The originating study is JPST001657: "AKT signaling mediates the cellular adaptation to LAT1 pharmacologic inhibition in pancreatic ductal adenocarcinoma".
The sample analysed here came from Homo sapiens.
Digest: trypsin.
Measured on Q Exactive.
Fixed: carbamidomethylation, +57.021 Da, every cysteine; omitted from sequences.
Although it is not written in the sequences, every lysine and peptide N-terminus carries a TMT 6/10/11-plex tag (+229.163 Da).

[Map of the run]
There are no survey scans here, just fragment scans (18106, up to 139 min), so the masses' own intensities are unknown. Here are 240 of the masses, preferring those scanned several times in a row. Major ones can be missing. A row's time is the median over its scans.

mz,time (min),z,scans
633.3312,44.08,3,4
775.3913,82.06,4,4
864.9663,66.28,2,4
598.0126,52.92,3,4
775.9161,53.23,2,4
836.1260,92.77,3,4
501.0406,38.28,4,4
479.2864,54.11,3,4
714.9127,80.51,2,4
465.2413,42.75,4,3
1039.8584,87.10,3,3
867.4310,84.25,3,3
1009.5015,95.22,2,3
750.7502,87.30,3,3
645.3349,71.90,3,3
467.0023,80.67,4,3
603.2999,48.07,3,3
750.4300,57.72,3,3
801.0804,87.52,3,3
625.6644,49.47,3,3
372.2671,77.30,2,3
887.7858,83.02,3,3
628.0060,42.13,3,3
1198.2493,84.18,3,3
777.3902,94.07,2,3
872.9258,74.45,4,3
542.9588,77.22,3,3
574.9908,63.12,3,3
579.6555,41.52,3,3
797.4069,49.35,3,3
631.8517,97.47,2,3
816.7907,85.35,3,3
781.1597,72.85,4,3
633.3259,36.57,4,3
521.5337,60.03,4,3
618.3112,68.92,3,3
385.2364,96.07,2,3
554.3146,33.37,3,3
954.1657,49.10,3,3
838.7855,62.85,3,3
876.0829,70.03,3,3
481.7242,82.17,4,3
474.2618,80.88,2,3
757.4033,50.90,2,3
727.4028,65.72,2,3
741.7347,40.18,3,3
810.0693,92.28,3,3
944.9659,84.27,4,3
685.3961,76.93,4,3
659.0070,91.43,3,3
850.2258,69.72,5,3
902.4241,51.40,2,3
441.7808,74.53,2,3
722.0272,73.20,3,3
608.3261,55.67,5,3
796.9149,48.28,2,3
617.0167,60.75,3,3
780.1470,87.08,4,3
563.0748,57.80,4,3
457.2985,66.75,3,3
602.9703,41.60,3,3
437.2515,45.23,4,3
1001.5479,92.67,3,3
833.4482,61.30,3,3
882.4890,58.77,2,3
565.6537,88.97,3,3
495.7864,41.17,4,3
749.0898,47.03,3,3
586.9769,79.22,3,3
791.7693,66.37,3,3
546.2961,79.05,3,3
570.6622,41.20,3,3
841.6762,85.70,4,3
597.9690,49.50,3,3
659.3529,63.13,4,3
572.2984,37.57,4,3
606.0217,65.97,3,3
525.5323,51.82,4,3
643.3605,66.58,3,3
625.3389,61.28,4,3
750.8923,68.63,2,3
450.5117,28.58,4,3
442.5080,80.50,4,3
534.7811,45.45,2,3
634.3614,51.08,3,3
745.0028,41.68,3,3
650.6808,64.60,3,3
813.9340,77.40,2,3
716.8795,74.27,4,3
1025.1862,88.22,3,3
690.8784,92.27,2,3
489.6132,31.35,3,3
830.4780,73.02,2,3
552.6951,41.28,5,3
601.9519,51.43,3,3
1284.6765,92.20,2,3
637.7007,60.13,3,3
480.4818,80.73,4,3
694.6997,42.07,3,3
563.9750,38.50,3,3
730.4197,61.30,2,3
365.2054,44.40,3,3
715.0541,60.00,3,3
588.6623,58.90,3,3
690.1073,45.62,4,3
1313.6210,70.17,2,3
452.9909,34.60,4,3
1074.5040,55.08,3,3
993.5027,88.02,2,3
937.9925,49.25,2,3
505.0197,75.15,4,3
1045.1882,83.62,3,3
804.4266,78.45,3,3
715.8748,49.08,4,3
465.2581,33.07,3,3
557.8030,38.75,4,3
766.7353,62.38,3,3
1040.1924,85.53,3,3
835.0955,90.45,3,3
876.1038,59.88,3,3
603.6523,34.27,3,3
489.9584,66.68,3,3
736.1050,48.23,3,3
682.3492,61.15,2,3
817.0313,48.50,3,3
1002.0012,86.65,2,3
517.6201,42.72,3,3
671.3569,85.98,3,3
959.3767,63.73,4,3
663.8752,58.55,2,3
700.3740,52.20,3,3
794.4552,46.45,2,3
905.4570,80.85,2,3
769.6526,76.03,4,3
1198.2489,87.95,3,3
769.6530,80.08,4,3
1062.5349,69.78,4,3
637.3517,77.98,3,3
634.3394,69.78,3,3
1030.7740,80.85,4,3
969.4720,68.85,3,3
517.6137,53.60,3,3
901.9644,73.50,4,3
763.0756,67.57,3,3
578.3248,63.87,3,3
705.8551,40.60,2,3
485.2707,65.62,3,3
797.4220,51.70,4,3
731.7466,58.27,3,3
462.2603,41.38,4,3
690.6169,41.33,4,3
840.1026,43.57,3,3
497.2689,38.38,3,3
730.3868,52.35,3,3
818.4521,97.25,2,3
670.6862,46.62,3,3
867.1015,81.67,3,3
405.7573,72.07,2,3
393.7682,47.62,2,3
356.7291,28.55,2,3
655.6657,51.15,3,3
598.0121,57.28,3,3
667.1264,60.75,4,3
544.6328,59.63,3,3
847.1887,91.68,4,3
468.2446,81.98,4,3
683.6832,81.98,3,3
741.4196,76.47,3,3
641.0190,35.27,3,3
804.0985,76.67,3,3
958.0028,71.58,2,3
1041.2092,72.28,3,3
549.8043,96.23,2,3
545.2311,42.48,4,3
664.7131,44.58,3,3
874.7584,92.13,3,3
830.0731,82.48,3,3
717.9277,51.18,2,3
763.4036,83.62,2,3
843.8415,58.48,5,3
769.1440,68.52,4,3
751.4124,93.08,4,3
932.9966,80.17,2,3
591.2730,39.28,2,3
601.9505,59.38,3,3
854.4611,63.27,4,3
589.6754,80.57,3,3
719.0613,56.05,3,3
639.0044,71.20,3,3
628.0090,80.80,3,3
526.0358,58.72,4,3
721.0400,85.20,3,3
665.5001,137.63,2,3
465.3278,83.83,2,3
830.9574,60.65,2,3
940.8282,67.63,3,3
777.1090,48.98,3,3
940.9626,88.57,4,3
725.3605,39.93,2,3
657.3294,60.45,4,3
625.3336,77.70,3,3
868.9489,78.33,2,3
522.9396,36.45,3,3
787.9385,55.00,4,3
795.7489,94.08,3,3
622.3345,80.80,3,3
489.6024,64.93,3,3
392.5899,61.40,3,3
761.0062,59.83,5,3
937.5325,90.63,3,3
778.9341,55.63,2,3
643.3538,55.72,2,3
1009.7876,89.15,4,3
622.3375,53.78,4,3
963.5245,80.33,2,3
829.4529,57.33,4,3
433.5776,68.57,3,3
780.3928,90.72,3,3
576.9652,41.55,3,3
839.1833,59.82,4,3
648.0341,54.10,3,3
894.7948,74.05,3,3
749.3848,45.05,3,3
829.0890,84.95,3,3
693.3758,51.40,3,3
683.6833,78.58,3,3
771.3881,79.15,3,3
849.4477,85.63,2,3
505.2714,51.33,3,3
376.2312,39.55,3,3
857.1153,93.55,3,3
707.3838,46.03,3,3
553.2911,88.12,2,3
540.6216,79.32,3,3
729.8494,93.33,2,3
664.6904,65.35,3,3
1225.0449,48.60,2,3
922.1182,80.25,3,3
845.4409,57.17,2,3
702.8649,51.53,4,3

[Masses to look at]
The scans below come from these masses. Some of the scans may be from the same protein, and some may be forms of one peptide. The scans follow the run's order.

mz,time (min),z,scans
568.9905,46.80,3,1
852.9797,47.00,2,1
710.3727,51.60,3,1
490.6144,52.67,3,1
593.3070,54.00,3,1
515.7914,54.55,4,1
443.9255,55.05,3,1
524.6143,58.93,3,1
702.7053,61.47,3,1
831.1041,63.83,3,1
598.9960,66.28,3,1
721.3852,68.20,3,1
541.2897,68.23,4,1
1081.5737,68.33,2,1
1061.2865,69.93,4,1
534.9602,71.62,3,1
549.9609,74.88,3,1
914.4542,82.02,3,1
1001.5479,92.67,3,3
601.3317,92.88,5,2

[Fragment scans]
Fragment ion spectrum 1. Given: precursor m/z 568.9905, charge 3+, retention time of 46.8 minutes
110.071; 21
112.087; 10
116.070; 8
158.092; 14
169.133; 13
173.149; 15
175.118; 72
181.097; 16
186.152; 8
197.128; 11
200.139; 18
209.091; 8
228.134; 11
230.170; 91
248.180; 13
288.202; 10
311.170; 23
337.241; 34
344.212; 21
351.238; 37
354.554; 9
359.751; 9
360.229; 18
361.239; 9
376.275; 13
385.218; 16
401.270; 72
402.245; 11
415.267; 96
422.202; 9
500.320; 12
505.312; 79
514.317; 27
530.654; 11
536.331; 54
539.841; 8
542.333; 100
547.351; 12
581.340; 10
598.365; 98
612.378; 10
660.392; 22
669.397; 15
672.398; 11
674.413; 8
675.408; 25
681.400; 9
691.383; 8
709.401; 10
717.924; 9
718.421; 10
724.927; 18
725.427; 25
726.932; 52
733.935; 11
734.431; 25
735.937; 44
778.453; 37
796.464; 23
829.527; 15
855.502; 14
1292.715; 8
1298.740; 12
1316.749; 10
Rank 1: NKQPT[Phospho]PVNIR (high, 99%)
What each peak is: y1 175.12; y2 288.20; y3 402.25; y5 598.37; b1 344.21; b2^2+ 351.24; b3 829.53; b3^2+ 415.27; y1-NH3 158.09; y3-NH3 385.22; y5-NH3 581.34; y6-H3PO4 681.40; y7-H3PO4 778.45; b5-H3PO4^2+ 505.31; b8-H3PO4^2+ 660.39; precursor-H3PO4^3+ 536.33; internal PVN 311.17; Imm-R-NH3 112.09; tag ion 230.17

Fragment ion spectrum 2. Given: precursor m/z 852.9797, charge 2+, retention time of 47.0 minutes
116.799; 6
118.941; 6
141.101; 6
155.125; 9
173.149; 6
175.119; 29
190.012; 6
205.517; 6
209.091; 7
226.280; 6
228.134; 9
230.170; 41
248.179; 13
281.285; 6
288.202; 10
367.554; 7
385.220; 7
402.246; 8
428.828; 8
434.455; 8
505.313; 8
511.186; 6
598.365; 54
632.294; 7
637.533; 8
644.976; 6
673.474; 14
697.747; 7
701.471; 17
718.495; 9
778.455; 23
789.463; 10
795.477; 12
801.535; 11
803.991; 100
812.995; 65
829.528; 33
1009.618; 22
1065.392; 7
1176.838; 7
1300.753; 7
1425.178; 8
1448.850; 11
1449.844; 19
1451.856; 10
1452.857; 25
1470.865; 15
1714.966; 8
Same neutral mass as scan 1, in a different charge state and at about the same time. Recurring here: that scan's b3, y1, y2, y3 and y5.
Rank 1: NKQPT[Phospho]PVNIR (high, 99%)
What each peak is: y1 175.12; y2 288.20; y3 402.25; y5 598.37; b2 701.47; b3 829.53; y3-NH3 385.22; y7-H3PO4 778.46; b5-H3PO4 1009.62; b5-H3PO4^2+ 505.31; a2 673.47; a3 801.54; precursor-H3PO4^2+ 803.99; internal NI 228.13; tag ion 230.17

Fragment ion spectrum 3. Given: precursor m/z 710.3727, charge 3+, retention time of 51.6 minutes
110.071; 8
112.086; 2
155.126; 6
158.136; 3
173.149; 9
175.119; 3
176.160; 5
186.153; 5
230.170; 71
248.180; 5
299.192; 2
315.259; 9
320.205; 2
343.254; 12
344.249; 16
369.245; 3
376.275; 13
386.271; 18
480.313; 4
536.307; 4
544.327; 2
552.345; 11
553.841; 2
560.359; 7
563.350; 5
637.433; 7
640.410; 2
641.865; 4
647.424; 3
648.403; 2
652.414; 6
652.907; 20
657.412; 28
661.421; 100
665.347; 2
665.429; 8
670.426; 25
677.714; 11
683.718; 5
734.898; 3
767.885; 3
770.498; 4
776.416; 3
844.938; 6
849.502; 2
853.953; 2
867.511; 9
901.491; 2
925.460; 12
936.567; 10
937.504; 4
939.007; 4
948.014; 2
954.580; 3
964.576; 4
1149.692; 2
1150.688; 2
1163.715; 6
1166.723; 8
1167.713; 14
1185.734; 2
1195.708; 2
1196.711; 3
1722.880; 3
Rank 1: IHT[Phospho]GEKPYECK (medium, 80%) / LHT[Phospho]GEKPYECK (very low, 20%)
Mass alone cannot separate the I and L versions.
What each peak is for the leading candidate: y1 376.28; y2 536.31; y3 665.35; y5 925.46; y6^2+ 641.87; y8^2+ 734.90; b1 343.25; b2 480.31; y9-H3PO4^2+ 776.42; y10-H3PO4^2+ 844.94; b3-H3PO4 563.35; b6-H3PO4^2+ 553.84; a1 315.26; precursor-H3PO4^3+ 677.71; Imm-H 110.07; tag ion 230.17

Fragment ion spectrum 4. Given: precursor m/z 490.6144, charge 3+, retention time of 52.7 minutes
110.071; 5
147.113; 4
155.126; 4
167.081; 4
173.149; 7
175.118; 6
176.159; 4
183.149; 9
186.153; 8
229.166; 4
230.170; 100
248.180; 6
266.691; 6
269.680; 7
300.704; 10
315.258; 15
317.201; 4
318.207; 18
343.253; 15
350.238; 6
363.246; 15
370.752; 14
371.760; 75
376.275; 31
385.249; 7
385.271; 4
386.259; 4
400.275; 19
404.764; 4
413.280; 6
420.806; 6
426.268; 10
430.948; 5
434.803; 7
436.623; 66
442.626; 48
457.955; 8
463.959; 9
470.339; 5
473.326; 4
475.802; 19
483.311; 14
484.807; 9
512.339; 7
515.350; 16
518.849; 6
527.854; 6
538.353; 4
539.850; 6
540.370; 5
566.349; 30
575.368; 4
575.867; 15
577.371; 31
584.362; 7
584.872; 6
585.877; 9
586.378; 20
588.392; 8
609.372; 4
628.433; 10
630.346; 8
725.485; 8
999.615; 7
Rank 1: LGM[Oxidation]T[Phospho]PIRK (high, 99%)
What each peak is: y1 376.28; y2^2+ 266.69; y4^2+ 371.76; b1 343.25; b2 400.28; y2-NH3 515.35; y3-NH3 628.43; y4-NH3 725.49; y4-NH3^2+ 363.25; y5-H3PO4^2+ 413.28; b3-CH4SO 483.31; b4-H3PO4 630.35; a1 315.26; precursor-H3PO4^3+ 457.96; tag ion 230.17

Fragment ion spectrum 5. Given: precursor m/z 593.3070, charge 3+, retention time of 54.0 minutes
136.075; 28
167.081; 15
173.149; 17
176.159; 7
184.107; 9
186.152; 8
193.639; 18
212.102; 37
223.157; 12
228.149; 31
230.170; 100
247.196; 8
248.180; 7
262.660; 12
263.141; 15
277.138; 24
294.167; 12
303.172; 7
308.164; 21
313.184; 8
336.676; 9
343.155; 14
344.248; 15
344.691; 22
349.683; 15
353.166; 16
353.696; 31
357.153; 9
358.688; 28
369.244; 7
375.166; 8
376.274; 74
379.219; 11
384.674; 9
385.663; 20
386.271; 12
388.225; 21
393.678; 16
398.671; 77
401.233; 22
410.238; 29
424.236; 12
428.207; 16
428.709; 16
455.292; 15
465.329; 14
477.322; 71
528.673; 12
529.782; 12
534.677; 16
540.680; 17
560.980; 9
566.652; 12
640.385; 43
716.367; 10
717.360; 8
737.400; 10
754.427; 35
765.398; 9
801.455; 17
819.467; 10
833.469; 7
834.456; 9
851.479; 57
Rank 1: RS[Phospho]CTLPNYTK (high, 99%)
What each peak is: y1 376.27; y2 477.32; y3 640.39; y4 754.43; y5 851.48; b1 386.27; b1^2+ 193.64; b2^2+ 277.14; b3^2+ 357.15; y4-NH3 737.40; y5-H2O 833.47; y5-NH3 834.46; b2-H3PO4 455.29; b2-H3PO4^2+ 228.15; b3-H3PO4^2+ 308.16; b4-H3PO4 716.37; b4-H3PO4^2+ 358.69; b4-H2O^2+ 398.67; internal PN-CO 184.11; internal PN 212.10; internal CTL 375.17; Imm-Y 136.08; tag ion 230.17

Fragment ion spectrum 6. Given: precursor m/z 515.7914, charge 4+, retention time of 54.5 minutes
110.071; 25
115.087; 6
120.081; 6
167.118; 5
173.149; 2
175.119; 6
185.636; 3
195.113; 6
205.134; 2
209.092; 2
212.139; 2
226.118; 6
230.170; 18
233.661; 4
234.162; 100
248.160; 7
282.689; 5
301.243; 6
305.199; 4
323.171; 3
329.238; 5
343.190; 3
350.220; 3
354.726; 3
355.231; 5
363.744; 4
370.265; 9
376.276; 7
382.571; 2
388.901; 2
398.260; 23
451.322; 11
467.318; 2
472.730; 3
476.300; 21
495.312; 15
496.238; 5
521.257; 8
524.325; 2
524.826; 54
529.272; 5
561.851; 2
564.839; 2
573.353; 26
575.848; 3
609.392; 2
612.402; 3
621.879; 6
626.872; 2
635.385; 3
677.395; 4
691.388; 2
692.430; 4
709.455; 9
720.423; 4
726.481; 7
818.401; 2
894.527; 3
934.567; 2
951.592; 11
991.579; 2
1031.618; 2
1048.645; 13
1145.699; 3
Rank 1: VS[Phospho]PPQPPPPQPPRK (high, 99%)
What each peak is: y1 376.28; y4 726.48; y4^2+ 363.74; y6 951.59; y6^2+ 476.30; y7 1048.65; y7^2+ 524.83; y7^3+ 350.22; y8 1145.70; y8^2+ 573.35; y8^3+ 382.57; y9^2+ 621.88; b1 329.24; b2 496.24; b5 818.40; y3-NH3 612.40; y4-NH3 709.46; y4-NH3^2+ 355.23; y6-NH3 934.57; y7-NH3 1031.62; y8-NH3^2+ 564.84; y10-NH3^2+ 677.40; b2-H3PO4 398.26; b3-H3PO4 495.31; b5-H3PO4 720.42; a1 301.24; internal PP-CO 167.12; internal PP 195.11; internal PQ 226.12; internal PPQ 323.17; tag ion 230.17

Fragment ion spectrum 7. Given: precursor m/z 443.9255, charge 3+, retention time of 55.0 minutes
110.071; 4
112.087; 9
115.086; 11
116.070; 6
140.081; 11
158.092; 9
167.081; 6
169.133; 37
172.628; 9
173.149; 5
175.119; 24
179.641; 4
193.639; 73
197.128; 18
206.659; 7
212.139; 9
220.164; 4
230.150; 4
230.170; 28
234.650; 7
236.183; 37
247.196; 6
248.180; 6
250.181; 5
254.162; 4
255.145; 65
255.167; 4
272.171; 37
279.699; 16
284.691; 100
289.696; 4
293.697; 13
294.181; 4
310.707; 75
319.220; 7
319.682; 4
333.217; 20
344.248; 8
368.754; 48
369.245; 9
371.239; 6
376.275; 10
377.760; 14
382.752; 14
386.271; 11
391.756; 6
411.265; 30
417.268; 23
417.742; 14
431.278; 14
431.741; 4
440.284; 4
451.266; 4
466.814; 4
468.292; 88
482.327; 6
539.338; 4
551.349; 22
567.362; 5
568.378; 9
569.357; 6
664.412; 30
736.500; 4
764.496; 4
Rank 1: RLS[Phospho]PVPVPR (high, 99%)
What each peak is: y1 175.12; y2 272.17; y3 371.24; y4 468.29; y4^2+ 234.65; y5 567.36; y6 664.41; b1 386.27; b1^2+ 193.64; b2^2+ 250.18; b5^2+ 431.74; y1-NH3 158.09; y2-H2O 254.16; y2-NH3 255.15; y4-NH3 451.27; b2-NH3 482.33; b3-H3PO4 568.38; b3-H3PO4^2+ 284.69; b4-H3PO4^2+ 333.22; b5-H3PO4 764.50; b5-H3PO4^2+ 382.75; b6-H3PO4^2+ 431.28; precursor-H3PO4^3+ 411.27; internal PV-CO 169.13; internal PV 197.13; internal PVP 294.18; Imm-R-NH3 112.09; tag ion 230.17

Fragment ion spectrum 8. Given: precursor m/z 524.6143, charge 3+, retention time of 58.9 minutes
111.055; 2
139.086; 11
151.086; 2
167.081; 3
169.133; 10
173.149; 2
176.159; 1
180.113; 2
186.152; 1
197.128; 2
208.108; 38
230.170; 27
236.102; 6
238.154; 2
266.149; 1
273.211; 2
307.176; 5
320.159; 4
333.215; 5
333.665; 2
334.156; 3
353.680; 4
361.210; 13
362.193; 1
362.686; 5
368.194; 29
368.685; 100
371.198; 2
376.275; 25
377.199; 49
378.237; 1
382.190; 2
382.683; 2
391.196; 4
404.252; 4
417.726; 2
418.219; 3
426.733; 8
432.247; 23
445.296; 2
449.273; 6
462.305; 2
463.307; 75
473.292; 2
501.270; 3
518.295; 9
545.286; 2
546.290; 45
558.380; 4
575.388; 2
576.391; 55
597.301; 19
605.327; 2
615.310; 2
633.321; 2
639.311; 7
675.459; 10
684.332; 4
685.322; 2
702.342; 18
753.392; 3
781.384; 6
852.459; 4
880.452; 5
Rank 1: MANSS[Phospho]PVLSK (high, 98%)
What each peak is: y1 376.28; y2 463.31; y3 576.39; y4 675.46; b1 361.21; b2 432.25; b3 546.29; b4 633.32; y2-H2O 445.30; y3-H2O 558.38; b4-H2O 615.31; b5-H3PO4 702.34; a1 333.22; a2 404.25; a3 518.30; a4 605.33; internal PV-CO 169.13; internal PV 197.13; tag ion 230.17

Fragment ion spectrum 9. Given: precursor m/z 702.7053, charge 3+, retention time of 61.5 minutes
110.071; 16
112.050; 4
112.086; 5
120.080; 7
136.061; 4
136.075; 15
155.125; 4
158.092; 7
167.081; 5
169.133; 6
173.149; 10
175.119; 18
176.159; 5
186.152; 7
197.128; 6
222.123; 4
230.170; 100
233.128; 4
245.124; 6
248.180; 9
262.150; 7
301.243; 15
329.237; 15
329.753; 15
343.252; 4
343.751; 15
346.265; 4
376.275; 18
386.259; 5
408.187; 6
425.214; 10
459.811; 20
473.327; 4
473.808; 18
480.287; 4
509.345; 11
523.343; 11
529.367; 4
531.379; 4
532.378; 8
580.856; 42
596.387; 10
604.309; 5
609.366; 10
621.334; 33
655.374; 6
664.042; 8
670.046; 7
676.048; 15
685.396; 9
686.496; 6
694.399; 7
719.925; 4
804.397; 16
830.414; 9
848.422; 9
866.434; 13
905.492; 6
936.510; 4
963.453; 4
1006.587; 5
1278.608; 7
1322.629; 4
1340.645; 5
Rank 1: VKPYVN[Deamidated]GT[Phospho]SPVYSR (fairly high, 90%)
What each peak is: y1 175.12; y2 262.15; y3 425.21; y5 621.33; b1 329.24; b2 686.50; b2^2+ 343.75; b4^2+ 473.81; b5^2+ 523.34; b6^2+ 580.86; b7^2+ 609.37; y1-NH3 158.09; y2-NH3 245.12; y3-NH3 408.19; y5-NH3 604.31; y8-H3PO4 848.42; y9-H3PO4 963.45; y12-H3PO4 1322.63; b9-H3PO4^2+ 694.40; a1 301.24; precursor-H3PO4^3+ 670.05; Imm-R-NH3 112.09; Imm-Y 136.08; tag ion 230.17

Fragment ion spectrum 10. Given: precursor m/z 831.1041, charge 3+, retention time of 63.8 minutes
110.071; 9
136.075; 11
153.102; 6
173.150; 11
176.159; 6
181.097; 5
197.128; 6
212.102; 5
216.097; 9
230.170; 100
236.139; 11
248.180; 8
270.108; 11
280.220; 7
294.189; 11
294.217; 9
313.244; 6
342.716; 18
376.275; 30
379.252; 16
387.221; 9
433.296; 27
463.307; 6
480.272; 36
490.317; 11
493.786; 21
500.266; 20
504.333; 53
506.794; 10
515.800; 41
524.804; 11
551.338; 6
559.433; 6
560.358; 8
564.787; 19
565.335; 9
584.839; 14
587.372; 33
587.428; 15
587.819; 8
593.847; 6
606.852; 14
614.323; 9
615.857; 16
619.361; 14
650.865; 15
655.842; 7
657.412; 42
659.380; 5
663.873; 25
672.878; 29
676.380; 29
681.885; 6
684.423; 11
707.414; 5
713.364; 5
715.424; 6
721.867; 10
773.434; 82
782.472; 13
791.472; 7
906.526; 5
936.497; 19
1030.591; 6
Rank 1: KTS[Phospho]ASDVTNIYPGDAGK (medium, 80%) / KT[Phospho]SASDVTNIYPGDAGK (very low, 10%) / KTSAS[Phospho]DVTNIYPGDAGK (very low, 5%)
The site of the modification is ambiguous.
What each peak is for the leading candidate: y1 376.28; y2 433.30; y3 504.33; y4 619.36; y5 676.38; y6 773.43; y6^2+ 387.22; y7 936.50; b1 587.43; b1^2+ 294.22; b6^2+ 564.79; b7^2+ 614.32; b9^2+ 721.87; b3-H3PO4^2+ 379.25; b6-H3PO4 1030.59; b6-H3PO4^2+ 515.80; b7-H3PO4^2+ 565.34; b8-H3PO4^2+ 615.86; b8-H2O^2+ 655.84; b9-H3PO4^2+ 672.88; a1 559.43; internal TN 216.10; internal PGD 270.11; Imm-Y 136.08; tag ion 230.17

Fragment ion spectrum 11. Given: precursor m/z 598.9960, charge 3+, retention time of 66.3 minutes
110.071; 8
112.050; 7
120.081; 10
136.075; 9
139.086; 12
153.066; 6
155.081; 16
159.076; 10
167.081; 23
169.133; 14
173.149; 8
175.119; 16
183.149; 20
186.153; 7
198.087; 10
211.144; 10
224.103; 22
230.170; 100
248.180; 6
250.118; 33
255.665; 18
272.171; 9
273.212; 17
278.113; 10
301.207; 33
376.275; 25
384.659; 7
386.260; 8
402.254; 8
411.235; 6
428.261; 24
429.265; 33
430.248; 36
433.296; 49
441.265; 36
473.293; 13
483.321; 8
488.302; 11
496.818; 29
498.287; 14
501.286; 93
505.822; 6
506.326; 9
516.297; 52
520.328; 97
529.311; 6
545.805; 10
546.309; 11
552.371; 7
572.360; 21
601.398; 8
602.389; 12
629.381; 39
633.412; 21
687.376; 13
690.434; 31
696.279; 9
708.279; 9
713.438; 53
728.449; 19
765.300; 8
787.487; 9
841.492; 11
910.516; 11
Rank 1: AEAVLQS[Phospho]PGLSGK (high, 99%)
What each peak is: y1 376.28; y2 433.30; y3 520.33; y4 633.41; y5 690.43; y6 787.49; b1 301.21; b2 430.25; b3 501.29; b5 713.44; b6 841.49; b7-H3PO4 910.52; a1 273.21; a2 402.25; a3 473.29; tag ion 230.17

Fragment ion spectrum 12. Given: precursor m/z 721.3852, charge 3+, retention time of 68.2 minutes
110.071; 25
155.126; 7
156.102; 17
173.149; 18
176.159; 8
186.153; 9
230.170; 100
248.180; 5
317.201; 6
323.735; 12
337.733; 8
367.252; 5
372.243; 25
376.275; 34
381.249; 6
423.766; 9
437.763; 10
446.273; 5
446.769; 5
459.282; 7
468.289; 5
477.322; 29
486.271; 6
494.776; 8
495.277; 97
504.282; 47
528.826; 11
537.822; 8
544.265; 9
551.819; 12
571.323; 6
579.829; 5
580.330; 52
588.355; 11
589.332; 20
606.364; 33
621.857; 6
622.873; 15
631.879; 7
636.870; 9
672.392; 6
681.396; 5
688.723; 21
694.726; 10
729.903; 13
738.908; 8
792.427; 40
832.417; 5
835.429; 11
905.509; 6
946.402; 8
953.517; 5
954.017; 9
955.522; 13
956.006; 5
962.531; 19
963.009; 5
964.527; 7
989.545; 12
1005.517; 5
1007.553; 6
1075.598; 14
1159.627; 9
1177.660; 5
Rank 1: SKS[Phospho]MDLGIADETK (high, 98%)
What each peak is: y1 376.28; y2 477.32; y3 606.36; y5 792.43; y6 905.51; y7 962.53; b1 317.20; b2^2+ 337.73; b5^2+ 544.27; y3-H2O 588.36; y3-NH3 589.33; b3-H3PO4^2+ 372.24; b4-H3PO4^2+ 437.76; b5-H3PO4 989.55; b5-H3PO4^2+ 495.28; b6-H3PO4^2+ 551.82; b7-H3PO4^2+ 580.33; b8-H3PO4^2+ 636.87; b9-H3PO4^2+ 672.39; b10-H3PO4^2+ 729.90; precursor-H3PO4^3+ 688.72; tag ion 230.17

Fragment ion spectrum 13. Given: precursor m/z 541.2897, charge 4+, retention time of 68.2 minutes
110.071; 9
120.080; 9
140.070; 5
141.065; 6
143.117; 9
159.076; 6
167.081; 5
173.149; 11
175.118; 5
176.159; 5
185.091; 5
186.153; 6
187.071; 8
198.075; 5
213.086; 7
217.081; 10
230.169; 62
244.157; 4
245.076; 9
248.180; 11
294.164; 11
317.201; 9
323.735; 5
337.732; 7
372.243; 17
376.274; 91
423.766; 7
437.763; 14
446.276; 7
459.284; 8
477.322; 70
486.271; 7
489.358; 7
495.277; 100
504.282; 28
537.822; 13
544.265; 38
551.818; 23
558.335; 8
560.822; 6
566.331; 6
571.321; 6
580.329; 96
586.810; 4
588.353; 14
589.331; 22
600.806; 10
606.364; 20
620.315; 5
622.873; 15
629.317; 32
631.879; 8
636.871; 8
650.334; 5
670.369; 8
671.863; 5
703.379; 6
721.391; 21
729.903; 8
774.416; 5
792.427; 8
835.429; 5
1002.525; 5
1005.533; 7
Same neutral mass as scan 12, in a different charge state and at about the same time. Shared peaks include that scan's b1, b2^2+, b5^2+, y1, y2, y3 and y5.
Rank 1: SKS[Phospho]MDLGIADETK (fairly high, 95%)
What each peak is: y1 376.27; y2 477.32; y3 606.36; y4 721.39; y5 792.43; b1 317.20; b2^2+ 337.73; b5^2+ 544.27; b6^2+ 600.81; b7^2+ 629.32; y3-H2O 588.35; y4-H2O 703.38; y5-H2O 774.42; b3-H3PO4^2+ 372.24; b4-H3PO4^2+ 437.76; b5-H3PO4^2+ 495.28; b6-H3PO4^2+ 551.82; b7-H3PO4^2+ 580.33; b7-H2O^2+ 620.32; b8-H3PO4^2+ 636.87; b10-H3PO4^2+ 729.90; internal AD-CO 159.08; internal AD 187.07; internal DE-CO 217.08; internal DE 245.08; tag ion 230.17

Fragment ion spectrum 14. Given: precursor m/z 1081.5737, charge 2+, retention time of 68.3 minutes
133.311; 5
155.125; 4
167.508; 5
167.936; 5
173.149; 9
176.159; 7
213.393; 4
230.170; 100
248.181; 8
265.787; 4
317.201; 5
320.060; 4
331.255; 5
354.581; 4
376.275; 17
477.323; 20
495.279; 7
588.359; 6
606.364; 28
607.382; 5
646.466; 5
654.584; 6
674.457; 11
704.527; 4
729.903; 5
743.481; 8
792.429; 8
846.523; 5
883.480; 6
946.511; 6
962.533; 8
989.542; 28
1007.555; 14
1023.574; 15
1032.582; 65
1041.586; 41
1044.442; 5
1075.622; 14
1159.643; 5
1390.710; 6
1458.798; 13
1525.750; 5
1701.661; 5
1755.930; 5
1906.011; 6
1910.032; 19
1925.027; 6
Same neutral mass as scan 12, in a different charge state and at about the same time. Shared peaks include that scan's b1, y1, y2, y3, y5 and y7.
Rank 1: SKS[Phospho]MDLGIADETK (high, 99%)
What each peak is: y1 376.28; y2 477.32; y3 606.36; y5 792.43; y7 962.53; y8 1075.62; b1 317.20; b2 674.46; y3-H2O 588.36; y11-H3PO4 1390.71; b3-H3PO4 743.48; b5-H3PO4 989.54; b7-H3PO4 1159.64; b10-H3PO4 1458.80; b10-H3PO4^2+ 729.90; a2 646.47; precursor-H3PO4^2+ 1032.58; tag ion 230.17

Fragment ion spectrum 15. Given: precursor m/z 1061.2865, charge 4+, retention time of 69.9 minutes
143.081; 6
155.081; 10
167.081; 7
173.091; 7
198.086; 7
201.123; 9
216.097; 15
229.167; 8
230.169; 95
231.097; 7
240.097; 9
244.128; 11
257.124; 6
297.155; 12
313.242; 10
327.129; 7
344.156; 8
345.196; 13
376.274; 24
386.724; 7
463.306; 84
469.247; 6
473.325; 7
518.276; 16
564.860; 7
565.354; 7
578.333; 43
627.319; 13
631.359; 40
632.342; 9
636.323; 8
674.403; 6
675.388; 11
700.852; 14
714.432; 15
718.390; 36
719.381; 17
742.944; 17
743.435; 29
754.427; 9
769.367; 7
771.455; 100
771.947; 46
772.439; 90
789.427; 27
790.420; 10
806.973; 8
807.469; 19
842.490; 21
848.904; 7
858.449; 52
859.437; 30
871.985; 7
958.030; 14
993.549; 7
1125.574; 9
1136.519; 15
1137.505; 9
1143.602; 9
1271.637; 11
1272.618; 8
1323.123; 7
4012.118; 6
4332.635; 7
Rank 1: NSSLSASPTSQQSSASLAAAT[Phospho]AATEAGPSATKPPN[Deamidated]SK (fairly high, 90%)
What each peak is: y1 376.27; y2 463.31; y3 578.33; y4 675.39; y5 772.44; y5^2+ 386.72; y6^2+ 565.35; y10^2+ 743.44; y11^2+ 771.95; y12^2+ 807.47; y13^2+ 871.99; y15^2+ 958.03; y16^2+ 993.55; b3 518.28; b4 631.36; b5 718.39; b6 789.43; y5-H2O 754.43; b7-H2O 858.45; b7-NH3 859.44; b11-H2O 1271.64; b11-NH3 1272.62; internal AA 143.08; internal GP 155.08; internal AT 173.09; internal SQ-H2O 198.09; internal SL 201.12; internal SQ 216.10; internal TE 231.10; internal AAT 244.13; internal QQ 257.12; internal SQQ 344.16; internal PSATK 714.43; tag ion 230.17

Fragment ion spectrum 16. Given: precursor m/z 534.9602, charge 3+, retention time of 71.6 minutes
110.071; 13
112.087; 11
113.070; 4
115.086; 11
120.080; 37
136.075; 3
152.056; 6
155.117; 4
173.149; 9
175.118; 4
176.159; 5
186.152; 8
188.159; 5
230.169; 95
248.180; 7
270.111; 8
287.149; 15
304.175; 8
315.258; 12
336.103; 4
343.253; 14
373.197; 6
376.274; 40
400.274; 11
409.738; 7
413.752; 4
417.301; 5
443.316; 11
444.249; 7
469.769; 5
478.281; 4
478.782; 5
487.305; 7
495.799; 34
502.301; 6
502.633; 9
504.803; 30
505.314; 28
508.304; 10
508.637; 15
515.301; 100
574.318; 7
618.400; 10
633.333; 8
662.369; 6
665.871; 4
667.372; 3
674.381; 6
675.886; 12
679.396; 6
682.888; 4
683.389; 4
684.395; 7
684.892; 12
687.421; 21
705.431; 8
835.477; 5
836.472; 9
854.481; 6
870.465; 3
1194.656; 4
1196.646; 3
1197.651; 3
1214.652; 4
Rank 1: IGDFRS[Phospho]LEK (high, 99%)
What each peak is: y1 376.27; y2 505.31; y3 618.40; b1 343.25; b2 400.27; b3 515.30; b4 662.37; b5^2+ 409.74; y4-H3PO4 687.42; y6-H3PO4^2+ 495.80; b6-H3PO4^2+ 444.25; a1 315.26; a3 487.31; precursor-H3PO4^3+ 502.30; internal FR 304.18; Imm-R-NH3 112.09; Imm-F 120.08; tag ion 230.17; precursor-H3PO4^3+ isotope 502.63

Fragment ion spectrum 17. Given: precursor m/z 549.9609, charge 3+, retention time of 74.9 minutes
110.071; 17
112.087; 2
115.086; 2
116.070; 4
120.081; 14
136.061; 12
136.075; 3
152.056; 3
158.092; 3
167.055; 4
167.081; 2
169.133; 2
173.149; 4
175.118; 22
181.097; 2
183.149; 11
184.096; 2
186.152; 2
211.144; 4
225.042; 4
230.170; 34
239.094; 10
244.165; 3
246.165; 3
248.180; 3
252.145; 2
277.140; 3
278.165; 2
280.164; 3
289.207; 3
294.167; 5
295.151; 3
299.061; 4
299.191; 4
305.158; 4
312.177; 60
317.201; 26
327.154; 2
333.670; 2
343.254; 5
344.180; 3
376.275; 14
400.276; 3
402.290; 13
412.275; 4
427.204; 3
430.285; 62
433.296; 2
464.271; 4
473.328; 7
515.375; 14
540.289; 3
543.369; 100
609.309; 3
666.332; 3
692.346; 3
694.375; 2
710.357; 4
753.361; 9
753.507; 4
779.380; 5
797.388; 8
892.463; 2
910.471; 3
Rank 1: SLLPLSTS[Phospho]LDHR (fairly high, 90%)
What each peak is: y1 175.12; y2 312.18; y3 427.20; y4 540.29; y11^2+ 666.33; b1 317.20; b2 430.29; b3 543.37; b5 753.51; y1-NH3 158.09; y2-H2O 294.17; y2-NH3 295.15; y5-H3PO4 609.31; y5-H3PO4^2+ 305.16; y6-H3PO4 710.36; y7-H3PO4 797.39; y8-H3PO4 910.47; b2-H2O 412.28; a1 289.21; a2 402.29; a3 515.38; internal LP-CO 183.15; internal LP 211.14; Imm-H 110.07; Imm-R-NH3 112.09; tag ion 230.17

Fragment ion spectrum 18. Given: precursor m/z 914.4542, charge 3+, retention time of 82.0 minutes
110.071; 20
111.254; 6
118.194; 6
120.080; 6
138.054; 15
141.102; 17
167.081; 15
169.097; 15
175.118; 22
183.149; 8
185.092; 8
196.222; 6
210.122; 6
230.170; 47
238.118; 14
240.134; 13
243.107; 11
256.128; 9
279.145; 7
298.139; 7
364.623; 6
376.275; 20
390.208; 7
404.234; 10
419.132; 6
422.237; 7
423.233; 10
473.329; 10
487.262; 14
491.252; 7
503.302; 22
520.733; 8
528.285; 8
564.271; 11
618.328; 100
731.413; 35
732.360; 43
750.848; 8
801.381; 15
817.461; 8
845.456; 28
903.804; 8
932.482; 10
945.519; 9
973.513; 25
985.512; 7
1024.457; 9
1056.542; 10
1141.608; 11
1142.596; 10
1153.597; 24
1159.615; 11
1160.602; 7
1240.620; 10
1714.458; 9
Rank 1: SSVDLNQVSMLSPAALS[Phospho]PASSSQR (high, 99%)
What each peak is: y1 175.12; y3 390.21; y5 564.27; y7 732.36; b2 404.23; b3 503.30; b4 618.33; b5 731.41; b6 845.46; b7 973.51; b9 1159.62; y8-H3PO4 801.38; y10-H3PO4 985.51; y11-H3PO4 1056.54; y12-H3PO4 1153.60; y13-H3PO4 1240.62; b9-H2O 1141.61; b9-NH3 1142.60; a6 817.46; a7 945.52; internal PA-CO 141.10; internal SP-H2O 167.08; internal PA 169.10; internal SP 185.09; internal SPA-H2O 238.12; internal PAA 240.13; internal NQ 243.11; internal SPA 256.13; tag ion 230.17

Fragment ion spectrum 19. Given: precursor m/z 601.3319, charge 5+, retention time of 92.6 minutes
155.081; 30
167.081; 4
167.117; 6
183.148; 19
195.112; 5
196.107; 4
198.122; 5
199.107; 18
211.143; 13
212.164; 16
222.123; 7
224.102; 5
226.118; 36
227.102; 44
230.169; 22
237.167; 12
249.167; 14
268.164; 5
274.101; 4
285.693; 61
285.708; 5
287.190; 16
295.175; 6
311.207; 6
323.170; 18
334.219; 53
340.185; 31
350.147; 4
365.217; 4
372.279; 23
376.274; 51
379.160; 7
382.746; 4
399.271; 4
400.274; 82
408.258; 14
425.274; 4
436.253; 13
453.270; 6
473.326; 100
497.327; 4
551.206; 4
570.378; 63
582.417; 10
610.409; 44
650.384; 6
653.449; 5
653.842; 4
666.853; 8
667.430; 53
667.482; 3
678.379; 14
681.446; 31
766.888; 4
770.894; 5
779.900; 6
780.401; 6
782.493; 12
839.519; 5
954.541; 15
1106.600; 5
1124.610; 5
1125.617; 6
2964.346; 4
Rank 1: GIPLATGDTS[Phospho]PEPELLPGAPLPPPK (medium, 75%) / GIPLATGDT[Phospho]SPEPELLPGAPLPPPK (very low, 20%)
The site of the modification is ambiguous.
What each peak is for the leading candidate: y1 376.27; y2 473.33; y2^2+ 237.17; y3 570.38; y3^2+ 285.69; y4 667.43; y4^2+ 334.22; b1 287.19; b2 400.27; b3 497.33; b4 610.41; b5 681.45; b6 782.49; b7 839.52; b8 954.54; b10-H3PO4 1124.61; a2 372.28; a4 582.42; a5 653.45; internal PG 155.08; internal PP-CO 167.12; internal IP-CO 183.15; internal PP 195.11; internal PE-CO 199.11; internal IP 211.14; internal PGA 226.12; internal PE 227.10; internal LPG 268.16; internal TGD 274.10; internal PGAP 323.17; internal PEL 340.19; internal PGAPL 436.25; internal PELL 453.27; tag ion 230.17; b10-H3PO4 isotope 1125.62

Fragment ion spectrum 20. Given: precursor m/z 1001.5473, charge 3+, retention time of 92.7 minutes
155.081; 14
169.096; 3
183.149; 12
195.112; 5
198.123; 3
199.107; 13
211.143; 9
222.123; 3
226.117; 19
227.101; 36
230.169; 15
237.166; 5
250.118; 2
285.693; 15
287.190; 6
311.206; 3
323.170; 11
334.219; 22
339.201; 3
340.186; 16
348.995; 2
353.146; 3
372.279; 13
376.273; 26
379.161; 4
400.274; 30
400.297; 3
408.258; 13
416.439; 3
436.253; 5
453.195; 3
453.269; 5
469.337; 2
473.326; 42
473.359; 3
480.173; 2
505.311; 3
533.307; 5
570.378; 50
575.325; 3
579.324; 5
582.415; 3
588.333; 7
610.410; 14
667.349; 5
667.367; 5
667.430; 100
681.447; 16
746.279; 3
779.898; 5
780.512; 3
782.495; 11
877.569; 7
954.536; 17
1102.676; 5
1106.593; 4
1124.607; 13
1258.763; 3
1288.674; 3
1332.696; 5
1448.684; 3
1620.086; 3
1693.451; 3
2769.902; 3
Rank 1: GIPLATGDTS[Phospho]PEPELLPGAPLPPPK (medium, 80%) / GIPLATGDT[Phospho]SPEPELLPGAPLPPPK (very low, 15%)
The site of the modification is ambiguous.
What each peak is for the leading candidate: y1 376.27; y2 473.33; y2^2+ 237.17; y3 570.38; y3^2+ 285.69; y4 667.43; y4^2+ 334.22; y5 780.51; y6 877.57; y9 1102.68; b1 287.19; b2 400.27; b4 610.41; b5 681.45; b6 782.50; b8 954.54; b12 1448.68; b10-H3PO4 1124.61; a2 372.28; a4 582.42; internal PG 155.08; internal AP 169.10; internal IP-CO 183.15; internal PP 195.11; internal PE-CO 199.11; internal IP 211.14; internal PGA 226.12; internal PE 227.10; internal PGAP 323.17; internal LPGA 339.20; internal PEL 340.19; internal PGAPL 436.25; internal PEPE 453.20; internal PELL 453.27; internal PGAPLP 533.31; tag ion 230.17

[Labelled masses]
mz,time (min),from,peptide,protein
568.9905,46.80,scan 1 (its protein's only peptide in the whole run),NKQPT[Phospho]PVNIR,CHTOP (rests on one peptide)
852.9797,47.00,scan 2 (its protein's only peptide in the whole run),NKQPT[Phospho]PVNIR,CHTOP (rests on one peptide)
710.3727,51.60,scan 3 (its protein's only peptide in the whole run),IHT[Phospho]GEKPYECK (I or L uncertain),ZNF619 (or a close relative) (rests on one peptide)
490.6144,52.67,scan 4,LGM[Oxidation]T[Phospho]PIRK,SMCHD1
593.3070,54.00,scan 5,RS[Phospho]CTLPNYTK,SMCHD1
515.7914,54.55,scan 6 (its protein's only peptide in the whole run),VS[Phospho]PPQPPPPQPPRK,SF1 (rests on one peptide)
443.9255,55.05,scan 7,RLS[Phospho]PVPVPR,RALY
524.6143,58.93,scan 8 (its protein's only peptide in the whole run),MANSS[Phospho]PVLSK,CWC25 (rests on one peptide)
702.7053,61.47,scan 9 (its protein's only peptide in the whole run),VKPYVN[Deamidated]GT[Phospho]SPVYSR,IBTK (rests on one peptide)
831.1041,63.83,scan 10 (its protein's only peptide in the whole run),KTS[Phospho]ASDVTNIYPGDAGK (site uncertain),RAB3GAP1 (rests on one peptide)
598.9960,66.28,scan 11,AEAVLQS[Phospho]PGLSGK,FLII
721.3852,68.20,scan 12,SKS[Phospho]MDLGIADETK,PARD3
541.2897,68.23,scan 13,SKS[Phospho]MDLGIADETK,PARD3
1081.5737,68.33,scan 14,SKS[Phospho]MDLGIADETK,PARD3
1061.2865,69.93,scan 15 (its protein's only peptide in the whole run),NSSLSASPTSQQSSASLAAAT[Phospho]AATEAGPSATKPPN[Deamidated]SK,CASZ1 (rests on one peptide)
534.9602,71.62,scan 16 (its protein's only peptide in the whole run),IGDFRS[Phospho]LEK,AIFM1 (rests on one peptide)
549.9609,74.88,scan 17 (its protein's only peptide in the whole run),SLLPLSTS[Phospho]LDHR,GEMIN5 (rests on one peptide)
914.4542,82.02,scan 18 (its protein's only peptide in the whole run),SSVDLNQVSMLSPAALS[Phospho]PASSSQR,SUPT20H (rests on one peptide)
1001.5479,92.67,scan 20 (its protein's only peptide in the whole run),GIPLATGDTS[Phospho]PEPELLPGAPLPPPK (site uncertain),EIF3G (rests on one peptide)
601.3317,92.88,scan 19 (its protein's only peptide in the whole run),GIPLATGDTS[Phospho]PEPELLPGAPLPPPK (site uncertain),EIF3G (rests on one peptide)

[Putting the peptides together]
- Scans 4 and 5: 2 peptides of Structural maintenance of chromosomes flexible hinge domain-containing protein 1 (SMCHD1, A6NHR9). These scans cover residues 1708-1717 and 1959-1966 of its 2005 residues.